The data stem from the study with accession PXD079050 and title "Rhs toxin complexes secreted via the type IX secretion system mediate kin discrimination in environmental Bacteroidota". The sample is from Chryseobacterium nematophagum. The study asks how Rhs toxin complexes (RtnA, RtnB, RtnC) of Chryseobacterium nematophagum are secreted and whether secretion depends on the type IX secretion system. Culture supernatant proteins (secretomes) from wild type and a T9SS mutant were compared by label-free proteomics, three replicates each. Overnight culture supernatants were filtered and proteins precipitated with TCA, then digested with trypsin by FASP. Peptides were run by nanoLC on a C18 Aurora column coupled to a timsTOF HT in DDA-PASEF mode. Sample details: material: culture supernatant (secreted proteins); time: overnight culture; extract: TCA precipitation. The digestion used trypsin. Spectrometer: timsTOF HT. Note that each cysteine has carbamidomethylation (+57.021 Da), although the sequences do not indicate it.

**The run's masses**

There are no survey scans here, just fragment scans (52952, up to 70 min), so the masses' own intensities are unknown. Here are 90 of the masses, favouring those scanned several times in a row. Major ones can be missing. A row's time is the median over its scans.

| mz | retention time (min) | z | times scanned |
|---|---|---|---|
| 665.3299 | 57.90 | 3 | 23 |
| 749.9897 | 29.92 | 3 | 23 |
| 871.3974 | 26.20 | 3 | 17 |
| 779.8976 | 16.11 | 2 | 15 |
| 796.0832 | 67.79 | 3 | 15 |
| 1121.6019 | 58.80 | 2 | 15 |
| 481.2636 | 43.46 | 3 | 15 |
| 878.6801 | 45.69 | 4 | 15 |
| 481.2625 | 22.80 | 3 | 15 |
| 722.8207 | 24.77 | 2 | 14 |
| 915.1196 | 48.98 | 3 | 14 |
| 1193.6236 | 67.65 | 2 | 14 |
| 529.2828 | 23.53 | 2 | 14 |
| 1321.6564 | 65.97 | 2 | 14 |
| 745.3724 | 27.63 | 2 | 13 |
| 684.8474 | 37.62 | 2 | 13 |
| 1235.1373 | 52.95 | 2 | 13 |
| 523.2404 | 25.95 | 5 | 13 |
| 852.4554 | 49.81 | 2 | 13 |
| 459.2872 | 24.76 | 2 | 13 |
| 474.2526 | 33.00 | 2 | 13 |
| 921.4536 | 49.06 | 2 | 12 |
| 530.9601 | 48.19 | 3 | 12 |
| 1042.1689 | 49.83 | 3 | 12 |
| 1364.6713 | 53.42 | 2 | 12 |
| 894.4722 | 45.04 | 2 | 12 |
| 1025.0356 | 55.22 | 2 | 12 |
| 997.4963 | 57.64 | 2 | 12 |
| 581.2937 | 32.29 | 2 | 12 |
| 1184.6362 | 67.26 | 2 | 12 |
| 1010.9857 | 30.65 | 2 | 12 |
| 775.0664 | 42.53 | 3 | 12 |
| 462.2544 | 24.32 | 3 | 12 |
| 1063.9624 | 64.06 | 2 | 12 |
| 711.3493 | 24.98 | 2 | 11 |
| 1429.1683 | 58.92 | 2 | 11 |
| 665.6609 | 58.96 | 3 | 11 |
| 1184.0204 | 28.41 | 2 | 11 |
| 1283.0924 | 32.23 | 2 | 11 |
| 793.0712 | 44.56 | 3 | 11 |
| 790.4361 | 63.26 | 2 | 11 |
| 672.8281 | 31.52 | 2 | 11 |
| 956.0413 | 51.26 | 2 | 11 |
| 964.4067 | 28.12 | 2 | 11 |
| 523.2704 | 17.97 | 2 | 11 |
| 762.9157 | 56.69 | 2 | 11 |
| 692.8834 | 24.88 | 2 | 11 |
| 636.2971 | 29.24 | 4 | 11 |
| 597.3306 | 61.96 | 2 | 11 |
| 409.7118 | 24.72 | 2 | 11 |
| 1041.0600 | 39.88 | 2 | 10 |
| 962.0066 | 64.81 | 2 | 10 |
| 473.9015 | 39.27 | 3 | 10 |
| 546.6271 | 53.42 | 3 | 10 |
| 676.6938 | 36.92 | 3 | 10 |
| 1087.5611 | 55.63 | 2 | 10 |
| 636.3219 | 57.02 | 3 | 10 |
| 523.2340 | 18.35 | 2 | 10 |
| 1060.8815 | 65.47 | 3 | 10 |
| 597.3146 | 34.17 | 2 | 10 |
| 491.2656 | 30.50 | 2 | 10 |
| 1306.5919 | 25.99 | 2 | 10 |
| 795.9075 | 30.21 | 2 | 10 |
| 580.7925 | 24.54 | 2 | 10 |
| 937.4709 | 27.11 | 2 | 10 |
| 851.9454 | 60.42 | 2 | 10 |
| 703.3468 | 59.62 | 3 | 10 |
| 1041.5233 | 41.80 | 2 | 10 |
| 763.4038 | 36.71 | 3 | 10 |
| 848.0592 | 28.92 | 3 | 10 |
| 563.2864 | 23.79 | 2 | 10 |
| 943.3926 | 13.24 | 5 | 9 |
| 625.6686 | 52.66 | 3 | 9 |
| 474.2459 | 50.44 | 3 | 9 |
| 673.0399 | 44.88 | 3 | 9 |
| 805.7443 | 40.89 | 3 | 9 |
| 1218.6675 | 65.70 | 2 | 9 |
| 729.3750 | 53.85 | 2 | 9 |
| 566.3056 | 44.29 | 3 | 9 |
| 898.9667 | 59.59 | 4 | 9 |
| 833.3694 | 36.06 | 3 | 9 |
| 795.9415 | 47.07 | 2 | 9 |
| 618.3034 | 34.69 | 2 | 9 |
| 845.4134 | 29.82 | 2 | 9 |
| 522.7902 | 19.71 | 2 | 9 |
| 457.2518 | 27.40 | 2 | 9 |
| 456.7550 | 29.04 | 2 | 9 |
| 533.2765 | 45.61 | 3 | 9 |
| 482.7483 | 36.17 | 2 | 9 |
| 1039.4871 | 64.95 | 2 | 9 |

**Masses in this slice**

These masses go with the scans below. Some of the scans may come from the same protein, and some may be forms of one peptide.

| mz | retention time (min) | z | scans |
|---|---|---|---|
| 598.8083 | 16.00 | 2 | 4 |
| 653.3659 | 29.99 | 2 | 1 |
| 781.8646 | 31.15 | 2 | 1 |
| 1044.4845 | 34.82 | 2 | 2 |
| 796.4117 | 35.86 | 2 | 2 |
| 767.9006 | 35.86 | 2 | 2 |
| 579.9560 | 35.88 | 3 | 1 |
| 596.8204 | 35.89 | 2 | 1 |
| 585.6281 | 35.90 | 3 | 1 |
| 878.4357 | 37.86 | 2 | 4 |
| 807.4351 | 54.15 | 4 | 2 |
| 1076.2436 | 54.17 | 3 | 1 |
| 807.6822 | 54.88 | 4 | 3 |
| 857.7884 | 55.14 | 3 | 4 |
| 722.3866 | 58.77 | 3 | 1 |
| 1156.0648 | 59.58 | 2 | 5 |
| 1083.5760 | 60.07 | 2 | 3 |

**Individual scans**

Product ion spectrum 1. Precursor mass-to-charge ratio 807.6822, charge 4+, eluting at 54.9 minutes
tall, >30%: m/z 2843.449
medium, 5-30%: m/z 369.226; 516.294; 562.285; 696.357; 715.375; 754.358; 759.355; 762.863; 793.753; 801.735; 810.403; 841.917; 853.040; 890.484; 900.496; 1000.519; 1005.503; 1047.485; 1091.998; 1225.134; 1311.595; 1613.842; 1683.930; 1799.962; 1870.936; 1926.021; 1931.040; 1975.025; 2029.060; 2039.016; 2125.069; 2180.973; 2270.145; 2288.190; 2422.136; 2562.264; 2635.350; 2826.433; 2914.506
Peak annotations: 562.285: y6, 1683.930: y15, 2125.069: y19-NH3, 2562.264: y23, 2826.433: y26-NH3, 2843.449: y26, 2914.506: y27
Assignment: LVTAPLAN[+0.9840]GTFNTQDLTLFKDYKLPSSSGK
How sure: very low, 20%
Alternative assignments: LVTAPLANGTFNTQDLTLFKDYKLPSSSGK as its M+1 isotope - very low, 10%; something else - medium, 70%
Source protein: Uncharacterized protein (D1632_05035, A0A3M7LFH3), if the peptide is right

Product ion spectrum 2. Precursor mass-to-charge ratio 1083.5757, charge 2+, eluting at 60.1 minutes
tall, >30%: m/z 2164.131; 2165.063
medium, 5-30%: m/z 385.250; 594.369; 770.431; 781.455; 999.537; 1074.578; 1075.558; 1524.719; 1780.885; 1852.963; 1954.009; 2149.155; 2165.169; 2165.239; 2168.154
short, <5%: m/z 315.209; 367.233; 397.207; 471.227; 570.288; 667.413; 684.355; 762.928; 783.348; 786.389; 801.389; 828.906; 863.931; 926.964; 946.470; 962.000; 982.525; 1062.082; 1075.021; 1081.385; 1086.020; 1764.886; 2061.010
Peak annotations: 367.233: b4-H2O, 385.250: b4, 684.355: y12-H2O++, 781.455: b8, 786.389: y14++, 1074.578: prec-H2O++, 1764.886: y16-NH3, 1852.963: y17, 1954.009: y18
Assignment: LVTAPLAN[+0.9840]GTFNTQ[+0.9840]DLTLFK
How sure: very low, 35%
Alternative assignments: LVTAPLAN[+0.9840]GTFN[+0.9840]TQDLTLFK - very low, 25%; something else - low, 40%
Localization is not certain.
Source protein: Uncharacterized protein (D1632_05035, A0A3M7LFH3), if the peptide is right

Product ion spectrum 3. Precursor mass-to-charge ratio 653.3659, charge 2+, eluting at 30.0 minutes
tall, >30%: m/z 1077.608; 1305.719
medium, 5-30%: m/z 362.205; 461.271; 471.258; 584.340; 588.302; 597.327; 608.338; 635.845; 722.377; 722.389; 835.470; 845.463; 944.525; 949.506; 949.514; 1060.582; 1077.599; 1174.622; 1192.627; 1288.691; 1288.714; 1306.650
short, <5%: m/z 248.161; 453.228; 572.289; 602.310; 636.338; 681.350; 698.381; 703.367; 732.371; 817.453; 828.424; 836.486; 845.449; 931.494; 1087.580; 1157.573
Peak annotations: 248.161: y2, 362.205: y3, 461.271: y4, 471.258: b4, 584.340: b5, 588.302: y10-NH3++, 608.338: y5, 681.350: b6-NH3, 698.381: b6, 722.389: y6, 817.453: y7-H2O, 828.424: b7-NH3, 835.470: y7, 845.449: b7, 931.494: y8-H2O, 944.525: b8, 949.514: y8, 1060.582: y9-NH3, 1077.608: y9, 1174.622: y10-H2O, 1192.627: y10, 1305.719: prec
Assignment: LDKNLNFVNTK
How sure: high, 99%
Alternative assignments: none close
Source protein: Uncharacterized protein (D1632_05035, A0A3M7LFH3)

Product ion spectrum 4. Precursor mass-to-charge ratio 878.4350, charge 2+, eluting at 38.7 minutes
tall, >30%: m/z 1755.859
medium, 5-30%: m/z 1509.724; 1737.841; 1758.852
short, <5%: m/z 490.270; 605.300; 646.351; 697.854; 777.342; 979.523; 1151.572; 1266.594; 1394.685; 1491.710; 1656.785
Peak annotations: -
Assignment: not identified

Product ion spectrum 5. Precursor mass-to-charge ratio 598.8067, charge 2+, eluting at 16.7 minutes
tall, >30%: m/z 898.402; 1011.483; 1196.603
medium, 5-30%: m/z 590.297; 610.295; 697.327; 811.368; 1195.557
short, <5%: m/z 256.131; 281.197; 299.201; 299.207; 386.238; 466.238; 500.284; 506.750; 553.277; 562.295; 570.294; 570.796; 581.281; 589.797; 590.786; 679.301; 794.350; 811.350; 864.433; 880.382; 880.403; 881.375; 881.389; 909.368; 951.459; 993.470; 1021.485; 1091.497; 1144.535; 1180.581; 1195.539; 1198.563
Peak annotations: 281.197: b3-H2O, 299.207: b3, 386.238: b4, 466.238: y4, 500.284: b5, 553.277: y5, 570.294: y11++, 570.796: y11++ isotope, 589.797: prec-H2O++, 590.297: prec-NH3++, 610.295: y6, 697.327: y7, 794.350: y8-NH3, 811.368: y8, 880.382: y9-H2O, 881.375: y9-NH3, 881.389: y9-H2O isotope, 898.402: y9, 951.459: b10, 993.470: y10-H2O, 1011.483: y10, 1196.603: prec
Assignment: GKISNSGSGYAR
How sure: high, 99%
Alternative assignments: none close
Source protein: Uncharacterized protein (D1632_05035, A0A3M7LFH3)

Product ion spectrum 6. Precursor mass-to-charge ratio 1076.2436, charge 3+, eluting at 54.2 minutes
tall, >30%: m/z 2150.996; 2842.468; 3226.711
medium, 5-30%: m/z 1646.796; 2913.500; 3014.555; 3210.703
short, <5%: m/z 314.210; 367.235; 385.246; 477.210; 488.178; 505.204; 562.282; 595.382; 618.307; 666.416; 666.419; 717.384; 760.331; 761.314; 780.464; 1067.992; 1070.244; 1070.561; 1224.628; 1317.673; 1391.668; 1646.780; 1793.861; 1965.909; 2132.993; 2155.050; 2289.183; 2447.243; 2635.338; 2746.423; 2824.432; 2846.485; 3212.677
Peak annotations: 314.210: b3, 367.235: b4-H2O, 385.246: b4, 562.282: y6, 595.382: b6, 666.419: b7, 780.464: b8, 1070.244: prec-H2O+++, 1070.561: prec-NH3+++, 2289.183: y20, 2447.243: y22, 2824.432: y26-H2O, 2842.468: y26, 2913.500: y27, 3014.555: y28, 3226.711: prec
Assignment: LVTAPLANGTFNTQDLTLFKDYKLPSSSGK
How sure: fairly high, 90%
Alternative assignments: none close
Source protein: Uncharacterized protein (D1632_05035, A0A3M7LFH3)

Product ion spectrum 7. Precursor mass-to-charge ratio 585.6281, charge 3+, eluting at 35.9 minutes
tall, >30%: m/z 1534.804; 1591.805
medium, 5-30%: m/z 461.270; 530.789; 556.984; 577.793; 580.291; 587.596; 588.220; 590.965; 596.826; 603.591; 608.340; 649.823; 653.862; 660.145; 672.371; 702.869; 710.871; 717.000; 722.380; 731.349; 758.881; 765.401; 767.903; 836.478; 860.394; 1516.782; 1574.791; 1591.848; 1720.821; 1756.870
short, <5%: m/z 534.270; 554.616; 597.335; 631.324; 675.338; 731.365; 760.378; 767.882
Against scan 3, the neutral mass is about 449.15 Da heavier. Recurring here: scan 3's y4, y5 and y6.
Peak annotations: 461.270: y4, 530.789: y9-NH3++, 596.826: y10++, 608.340: y5, 710.871: y12++, 722.380: y6, 758.881: y14-H2O++, 767.903: y14++, 1516.782: y14-H2O, 1534.804: y14, 1574.791: y15-NH3, 1591.805: y15
Assignment: YGGGDLDKNLNFVNTK
How sure: fairly high, 90%
Alternative assignments: none close
Source protein: Uncharacterized protein (D1632_05035, A0A3M7LFH3)

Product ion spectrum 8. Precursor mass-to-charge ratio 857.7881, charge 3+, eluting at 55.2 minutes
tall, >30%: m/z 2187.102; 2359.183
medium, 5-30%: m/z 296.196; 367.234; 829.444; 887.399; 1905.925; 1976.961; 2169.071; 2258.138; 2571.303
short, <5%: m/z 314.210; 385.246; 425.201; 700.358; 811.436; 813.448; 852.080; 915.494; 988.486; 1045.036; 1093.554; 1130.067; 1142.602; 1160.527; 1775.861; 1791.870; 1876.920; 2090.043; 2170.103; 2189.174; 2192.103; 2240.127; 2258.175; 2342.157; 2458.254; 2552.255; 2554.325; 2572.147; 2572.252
Peak annotations: 296.196: b3-H2O, 314.210: b3, 367.234: b4-H2O, 385.246: b4, 425.201: y3, 700.358: y5, 813.448: y6, 1142.602: y9, 1905.925: y16, 1976.961: y17, 2090.043: y18, 2169.071: y19-H2O, 2187.102: y19, 2240.127: y20-H2O, 2258.138: y20, 2342.157: y21-NH3, 2359.183: y21, 2458.254: y22
Assignment: LVTAPLAN[+0.9840]GTFNTQDLTLFKDYK
How sure: low, 40%
Alternative assignments: LVTAPLANGTFNTQ[+0.9840]DLTLFKDYK - very low, 30%; LVTAPLANGTFN[+0.9840]TQDLTLFKDYK - very low, 20%
Localization is not certain.
Source protein: Uncharacterized protein (D1632_05035, A0A3M7LFH3)

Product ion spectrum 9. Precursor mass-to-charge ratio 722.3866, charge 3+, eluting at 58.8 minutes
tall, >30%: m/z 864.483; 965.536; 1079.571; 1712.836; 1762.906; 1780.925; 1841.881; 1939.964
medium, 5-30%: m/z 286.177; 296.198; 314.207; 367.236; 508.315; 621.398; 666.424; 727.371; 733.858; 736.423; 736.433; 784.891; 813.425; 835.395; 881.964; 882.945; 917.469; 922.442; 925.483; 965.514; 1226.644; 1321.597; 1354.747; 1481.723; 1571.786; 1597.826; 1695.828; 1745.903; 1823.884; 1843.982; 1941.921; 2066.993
Relative to scan 6, this peptide measures about 1061.57 Da lighter. The peaks in common include that scan's b3 and b7. Shifted by that mass: scan 6's y26 to 1780.925 (y16 here).
Peak annotations: 296.198: b3-H2O, 314.207: b3, 367.236: b4-H2O, 508.315: y4, 621.398: y5, 666.424: b7, 736.423: y6, 864.483: y7, 881.964: y16-H2O++, 917.469: y17-H2O++, 965.536: y8, 1079.571: y9, 1226.644: y10, 1481.723: y13-H2O, 1762.906: y16-H2O, 1780.925: y16
Assignment: LVTAPLAN[+0.9840]GTFNTQDLTLFK
How sure: fairly high, 90%
Alternative assignments: none close
Source protein: Uncharacterized protein (D1632_05035, A0A3M7LFH3)

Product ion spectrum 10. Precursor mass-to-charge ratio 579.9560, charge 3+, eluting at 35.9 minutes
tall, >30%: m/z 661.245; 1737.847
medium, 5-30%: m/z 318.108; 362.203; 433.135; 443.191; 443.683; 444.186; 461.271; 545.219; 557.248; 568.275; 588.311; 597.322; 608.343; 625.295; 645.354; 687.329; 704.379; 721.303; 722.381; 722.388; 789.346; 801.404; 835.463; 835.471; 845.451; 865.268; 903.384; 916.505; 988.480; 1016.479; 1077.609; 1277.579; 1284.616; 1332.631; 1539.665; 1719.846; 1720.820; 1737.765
Peak annotations: -
Assignment: no confident match

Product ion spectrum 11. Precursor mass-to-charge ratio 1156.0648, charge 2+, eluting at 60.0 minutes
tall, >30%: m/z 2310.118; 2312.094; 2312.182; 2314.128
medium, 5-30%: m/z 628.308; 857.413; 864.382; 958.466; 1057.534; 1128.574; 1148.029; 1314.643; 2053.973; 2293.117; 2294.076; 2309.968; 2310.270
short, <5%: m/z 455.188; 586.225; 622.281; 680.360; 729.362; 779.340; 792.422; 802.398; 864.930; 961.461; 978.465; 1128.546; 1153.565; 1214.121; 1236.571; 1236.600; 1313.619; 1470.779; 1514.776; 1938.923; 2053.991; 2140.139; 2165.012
Peak annotations: 628.308: y6, 729.362: y7, 779.340: b7-NH3, 857.413: y9, 958.466: y10, 978.465: b9-H2O, 1057.534: y11, 1128.574: y12, 1236.571: b11-NH3, 1314.643: y13, 1514.776: y15, 2310.118: prec
Assignment: GSIFYNNSLWAVTGATGGGYFK as its M+1 isotope
How sure: medium, 65%
Alternative assignments: GSIFYNN[+0.9840]SLWAVTGATGGGYFK - very low, 15%; GSIFYN[+0.9840]NSLWAVTGATGGGYFK - very low, 10%
Source protein: Uncharacterized protein (D1632_05035, A0A3M7LFH3)

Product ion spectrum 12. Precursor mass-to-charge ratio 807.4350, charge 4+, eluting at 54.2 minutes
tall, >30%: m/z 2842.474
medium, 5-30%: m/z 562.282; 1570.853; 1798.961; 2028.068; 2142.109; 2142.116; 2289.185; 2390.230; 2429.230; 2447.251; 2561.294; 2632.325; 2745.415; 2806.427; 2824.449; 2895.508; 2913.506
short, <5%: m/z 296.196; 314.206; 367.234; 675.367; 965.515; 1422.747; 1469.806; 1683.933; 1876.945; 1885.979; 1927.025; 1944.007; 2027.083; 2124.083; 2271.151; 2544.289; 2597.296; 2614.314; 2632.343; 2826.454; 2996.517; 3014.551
Same neutral mass as scan 6, in a different charge state and at about the same time. Shared peaks include that scan's b3, y6, y20, y22, y26, y27 and y28.
Peak annotations: 296.196: b3-H2O, 314.206: b3, 367.234: b4-H2O, 562.282: y6, 675.367: y7, 1469.806: y13, 1570.853: y14, 1683.933: y15, 1798.961: y16, 1927.025: y17, 2028.068: y18, 2124.083: y19-H2O, 2142.109: y19, 2271.151: y20-H2O, 2289.185: y20, 2390.230: y21, 2429.230: y22-H2O, 2447.251: y22, 2561.294: y23, 2614.314: y24-H2O, 2632.325: y24, 2745.415: y25, 2824.449: y26-H2O, 2842.474: y26, 2895.508: y27-H2O, 2913.506: y27, 2996.517: y28-H2O, 3014.551: y28
Assignment: LVTAPLANGTFNTQDLTLFKDYKLPSSSGK
How sure: high, 99%
Alternative assignments: none close
Source protein: Uncharacterized protein (D1632_05035, A0A3M7LFH3)

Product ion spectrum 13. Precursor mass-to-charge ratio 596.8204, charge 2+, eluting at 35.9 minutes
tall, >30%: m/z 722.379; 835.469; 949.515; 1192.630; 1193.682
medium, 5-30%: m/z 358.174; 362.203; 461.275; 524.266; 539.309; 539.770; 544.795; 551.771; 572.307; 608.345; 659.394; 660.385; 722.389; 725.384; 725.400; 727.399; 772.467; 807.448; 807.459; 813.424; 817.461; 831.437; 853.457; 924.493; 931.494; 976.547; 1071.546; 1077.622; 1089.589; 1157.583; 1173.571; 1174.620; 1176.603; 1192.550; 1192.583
Compared with scan 3, the neutral mass is about 113.09 Da lighter. The peaks in common include that scan's y3, y4, y5, y6, y7, y8 and y9. Moved by the same mass: that scan's b4 to 358.174 (b3 here), b8 to 831.437 (b7 here).
Peak annotations: 358.174: b3, 362.203: y3, 461.275: y4, 539.309: y9++, 608.345: y5, 722.379: y6, 813.424: b7-H2O, 817.461: y7-H2O, 831.437: b7, 835.469: y7, 931.494: y8-H2O, 949.515: y8, 1077.622: y9, 1192.630: prec
Assignment: DKNLNFVNTK
How sure: high, 99%
Alternative assignments: none close
Source protein: Uncharacterized protein (D1632_05035, A0A3M7LFH3)

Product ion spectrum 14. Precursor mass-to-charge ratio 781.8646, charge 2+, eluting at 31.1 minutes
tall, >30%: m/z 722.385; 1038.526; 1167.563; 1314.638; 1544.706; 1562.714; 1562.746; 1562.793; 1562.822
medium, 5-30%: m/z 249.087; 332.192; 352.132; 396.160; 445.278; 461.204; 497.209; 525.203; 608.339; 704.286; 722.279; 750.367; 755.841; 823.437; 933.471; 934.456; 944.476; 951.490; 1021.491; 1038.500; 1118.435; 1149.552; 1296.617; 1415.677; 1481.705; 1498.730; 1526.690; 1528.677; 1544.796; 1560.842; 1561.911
Peak annotations: 249.087: b2, 332.192: y3, 396.160: b3, 445.278: y4, 461.204: b4-CH4SO, 497.209: a4, 525.203: b4, 608.339: y5, 722.279: b6-H2O, 722.385: y6, 823.437: y7, 933.471: y8-H2O, 934.456: y8-NH3, 951.490: y8, 1021.491: y9-NH3, 1038.526: y9, 1118.435: b9, 1149.552: y10-H2O, 1167.563: y10, 1296.617: y11-H2O, 1314.638: y11, 1415.677: y12, 1562.714: prec
Assignment: M[+15.9949]TFESQTNYLNAK
How sure: high, 99%
Alternative assignments: none close
Source protein: Uncharacterized protein (D1632_05035, A0A3M7LFH3)

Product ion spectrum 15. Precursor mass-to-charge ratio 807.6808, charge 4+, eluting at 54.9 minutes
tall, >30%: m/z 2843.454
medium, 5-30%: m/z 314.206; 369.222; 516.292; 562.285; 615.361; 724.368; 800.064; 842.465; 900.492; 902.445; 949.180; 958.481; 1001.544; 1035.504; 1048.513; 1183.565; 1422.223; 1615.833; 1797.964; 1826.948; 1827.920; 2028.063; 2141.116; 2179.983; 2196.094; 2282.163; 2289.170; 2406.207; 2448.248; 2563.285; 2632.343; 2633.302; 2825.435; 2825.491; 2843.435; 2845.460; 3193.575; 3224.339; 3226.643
Relative to scan 12, the neutral mass is about 0.98 Da heavier. The peaks in common include scan 12's b3, y6, y18 and y20. Shifted by that mass: scan 12's y24 to 2633.302, y26 to 2843.454.
Peak annotations: 314.206: b3, 562.285: y6, 842.465: y15++, 1422.223: y26++, 2028.063: y18, 2289.170: y20, 2633.302: y24, 2825.435: y26-H2O, 2843.454: y26
Assignment: LVTAPLAN[+0.9840]GTFNTQDLTLFKDYKLPSSSGK
How sure: low, 50%
Alternative assignments: something else - low, 50%
Source protein: Uncharacterized protein (D1632_05035, A0A3M7LFH3), if the peptide is right

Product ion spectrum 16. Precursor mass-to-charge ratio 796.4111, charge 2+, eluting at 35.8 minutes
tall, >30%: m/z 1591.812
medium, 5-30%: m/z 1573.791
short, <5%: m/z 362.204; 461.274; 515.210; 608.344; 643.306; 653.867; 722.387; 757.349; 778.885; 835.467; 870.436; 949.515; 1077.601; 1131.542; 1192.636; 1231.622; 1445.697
Compared with scan 7, the neutral mass is about 163.05 Da lighter. The peaks in common include that scan's y4, y5 and y6.
Peak annotations: 362.204: y3, 461.274: y4, 515.210: b6, 608.344: y5, 643.306: b7, 722.387: y6, 757.349: b8, 835.467: y7, 870.436: b9, 949.515: y8, 1077.601: y9, 1131.542: b11, 1192.636: y10, 1445.697: b14, 1591.812: prec
Assignment: GGGDLDKNLNFVNTK
How sure: high, 99%
Alternative assignments: none close
Source protein: Uncharacterized protein (D1632_05035, A0A3M7LFH3)

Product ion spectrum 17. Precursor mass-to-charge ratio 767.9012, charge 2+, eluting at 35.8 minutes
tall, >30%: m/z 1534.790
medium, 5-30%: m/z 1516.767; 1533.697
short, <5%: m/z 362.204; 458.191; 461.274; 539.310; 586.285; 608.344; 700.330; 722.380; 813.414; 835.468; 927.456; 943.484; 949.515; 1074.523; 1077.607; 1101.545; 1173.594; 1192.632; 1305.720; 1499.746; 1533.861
Relative to scan 16, this peptide measures about 57.02 Da lighter. The peaks in common include scan 16's y3, y4, y5, y6, y7, y8, y9 and y10. Moved by the same mass: scan 16's b6 to 458.191 (b5 here), b7 to 586.285 (b6 here), b8 to 700.330 (b7 here), b9 to 813.414 (b8 here), b11 to 1074.523 (b10 here).
Peak annotations: 362.204: y3, 458.191: b5, 461.274: y4, 539.310: y9++, 586.285: b6, 608.344: y5, 700.330: b7, 722.380: y6, 813.414: b8, 835.468: y7, 927.456: b9, 949.515: y8, 1074.523: b10, 1077.607: y9, 1173.594: b11, 1192.632: y10, 1305.720: y11, 1534.790: prec
Assignment: GGDLDKNLNFVNTK
How sure: high, 99%
Alternative assignments: none close
Source protein: Uncharacterized protein (D1632_05035, A0A3M7LFH3)

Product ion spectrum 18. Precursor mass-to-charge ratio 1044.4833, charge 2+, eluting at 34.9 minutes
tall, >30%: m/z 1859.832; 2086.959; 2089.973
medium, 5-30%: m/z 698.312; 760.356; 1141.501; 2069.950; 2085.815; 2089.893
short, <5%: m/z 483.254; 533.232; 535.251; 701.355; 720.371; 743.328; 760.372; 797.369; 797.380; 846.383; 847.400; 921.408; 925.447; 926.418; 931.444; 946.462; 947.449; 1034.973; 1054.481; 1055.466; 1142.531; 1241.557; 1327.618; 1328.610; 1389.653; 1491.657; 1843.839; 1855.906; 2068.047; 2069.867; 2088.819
Peak annotations: 483.254: b5, 535.251: y5, 698.312: y6, 743.328: b7-NH3, 760.356: b7, 797.380: y7, 846.383: y15++, 847.400: b8, 921.408: y17-H2O++, 925.447: y8, 946.462: b9, 1034.973: prec-H2O++, 1054.481: y9, 1141.501: y10, 1327.618: y12, 1328.610: y12 isotope, 1389.653: b13, 1859.832: y17, 2086.959: prec
Assignment: LNPASNYSVSEQVYSTGDR as its M+1 isotope
How sure: fairly high, 85%
Alternative assignments: something else - very low, 15%
Source protein: Uncharacterized protein (D1632_05035, A0A3M7LFH3)

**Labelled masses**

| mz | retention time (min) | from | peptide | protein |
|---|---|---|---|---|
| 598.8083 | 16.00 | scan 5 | GKISNSGSGYAR | Uncharacterized protein (A0A3M7LFH3) |
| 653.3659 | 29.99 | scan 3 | LDKNLNFVNTK | Uncharacterized protein (A0A3M7LFH3) |
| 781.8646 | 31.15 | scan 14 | M[+15.9949]TFESQTNYLNAK | Uncharacterized protein (A0A3M7LFH3) |
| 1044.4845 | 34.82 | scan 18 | LNPASNYSVSEQVYSTGDR as its M+1 isotope | Uncharacterized protein (A0A3M7LFH3) |
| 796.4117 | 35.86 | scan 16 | GGGDLDKNLNFVNTK | Uncharacterized protein (A0A3M7LFH3) |
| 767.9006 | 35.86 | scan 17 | GGDLDKNLNFVNTK | Uncharacterized protein (A0A3M7LFH3) |
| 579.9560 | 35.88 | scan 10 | unknown | - |
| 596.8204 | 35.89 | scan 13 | DKNLNFVNTK | Uncharacterized protein (A0A3M7LFH3) |
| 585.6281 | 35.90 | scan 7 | YGGGDLDKNLNFVNTK | Uncharacterized protein (A0A3M7LFH3) |
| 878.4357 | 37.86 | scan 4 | unknown | - |
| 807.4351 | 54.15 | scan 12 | LVTAPLANGTFNTQDLTLFKDYKLPSSSGK | Uncharacterized protein (A0A3M7LFH3) |
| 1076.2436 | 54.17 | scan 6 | LVTAPLANGTFNTQDLTLFKDYKLPSSSGK | Uncharacterized protein (A0A3M7LFH3) |
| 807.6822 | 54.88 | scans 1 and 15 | LVTAPLAN[+0.9840]GTFNTQDLTLFKDYKLPSSSGK (uncertain) | Uncharacterized protein (A0A3M7LFH3), if the peptide is right |
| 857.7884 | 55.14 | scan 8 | LVTAPLAN[+0.9840]GTFNTQDLTLFKDYK (site uncertain) | Uncharacterized protein (A0A3M7LFH3) |
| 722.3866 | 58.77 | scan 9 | LVTAPLAN[+0.9840]GTFNTQDLTLFK | Uncharacterized protein (A0A3M7LFH3) |
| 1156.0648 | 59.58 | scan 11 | GSIFYNNSLWAVTGATGGGYFK as its M+1 isotope (modification uncertain) | Uncharacterized protein (A0A3M7LFH3) |
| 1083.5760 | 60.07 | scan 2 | LVTAPLAN[+0.9840]GTFNTQ[+0.9840]DLTLFK (only a guess) | Uncharacterized protein (A0A3M7LFH3), if the peptide is right |

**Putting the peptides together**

- Scans 3, 5, 6, 7, 8, 9, 11, 12, 13, 14, 16, 17 and 18: 12 peptides of Uncharacterized protein (D1632_05035, A0A3M7LFH3). These scans cover residues 100-115, 268-280, 320-331 and 498-568 of its 733 residues. Scans 1, 2 and 15 may belong here too.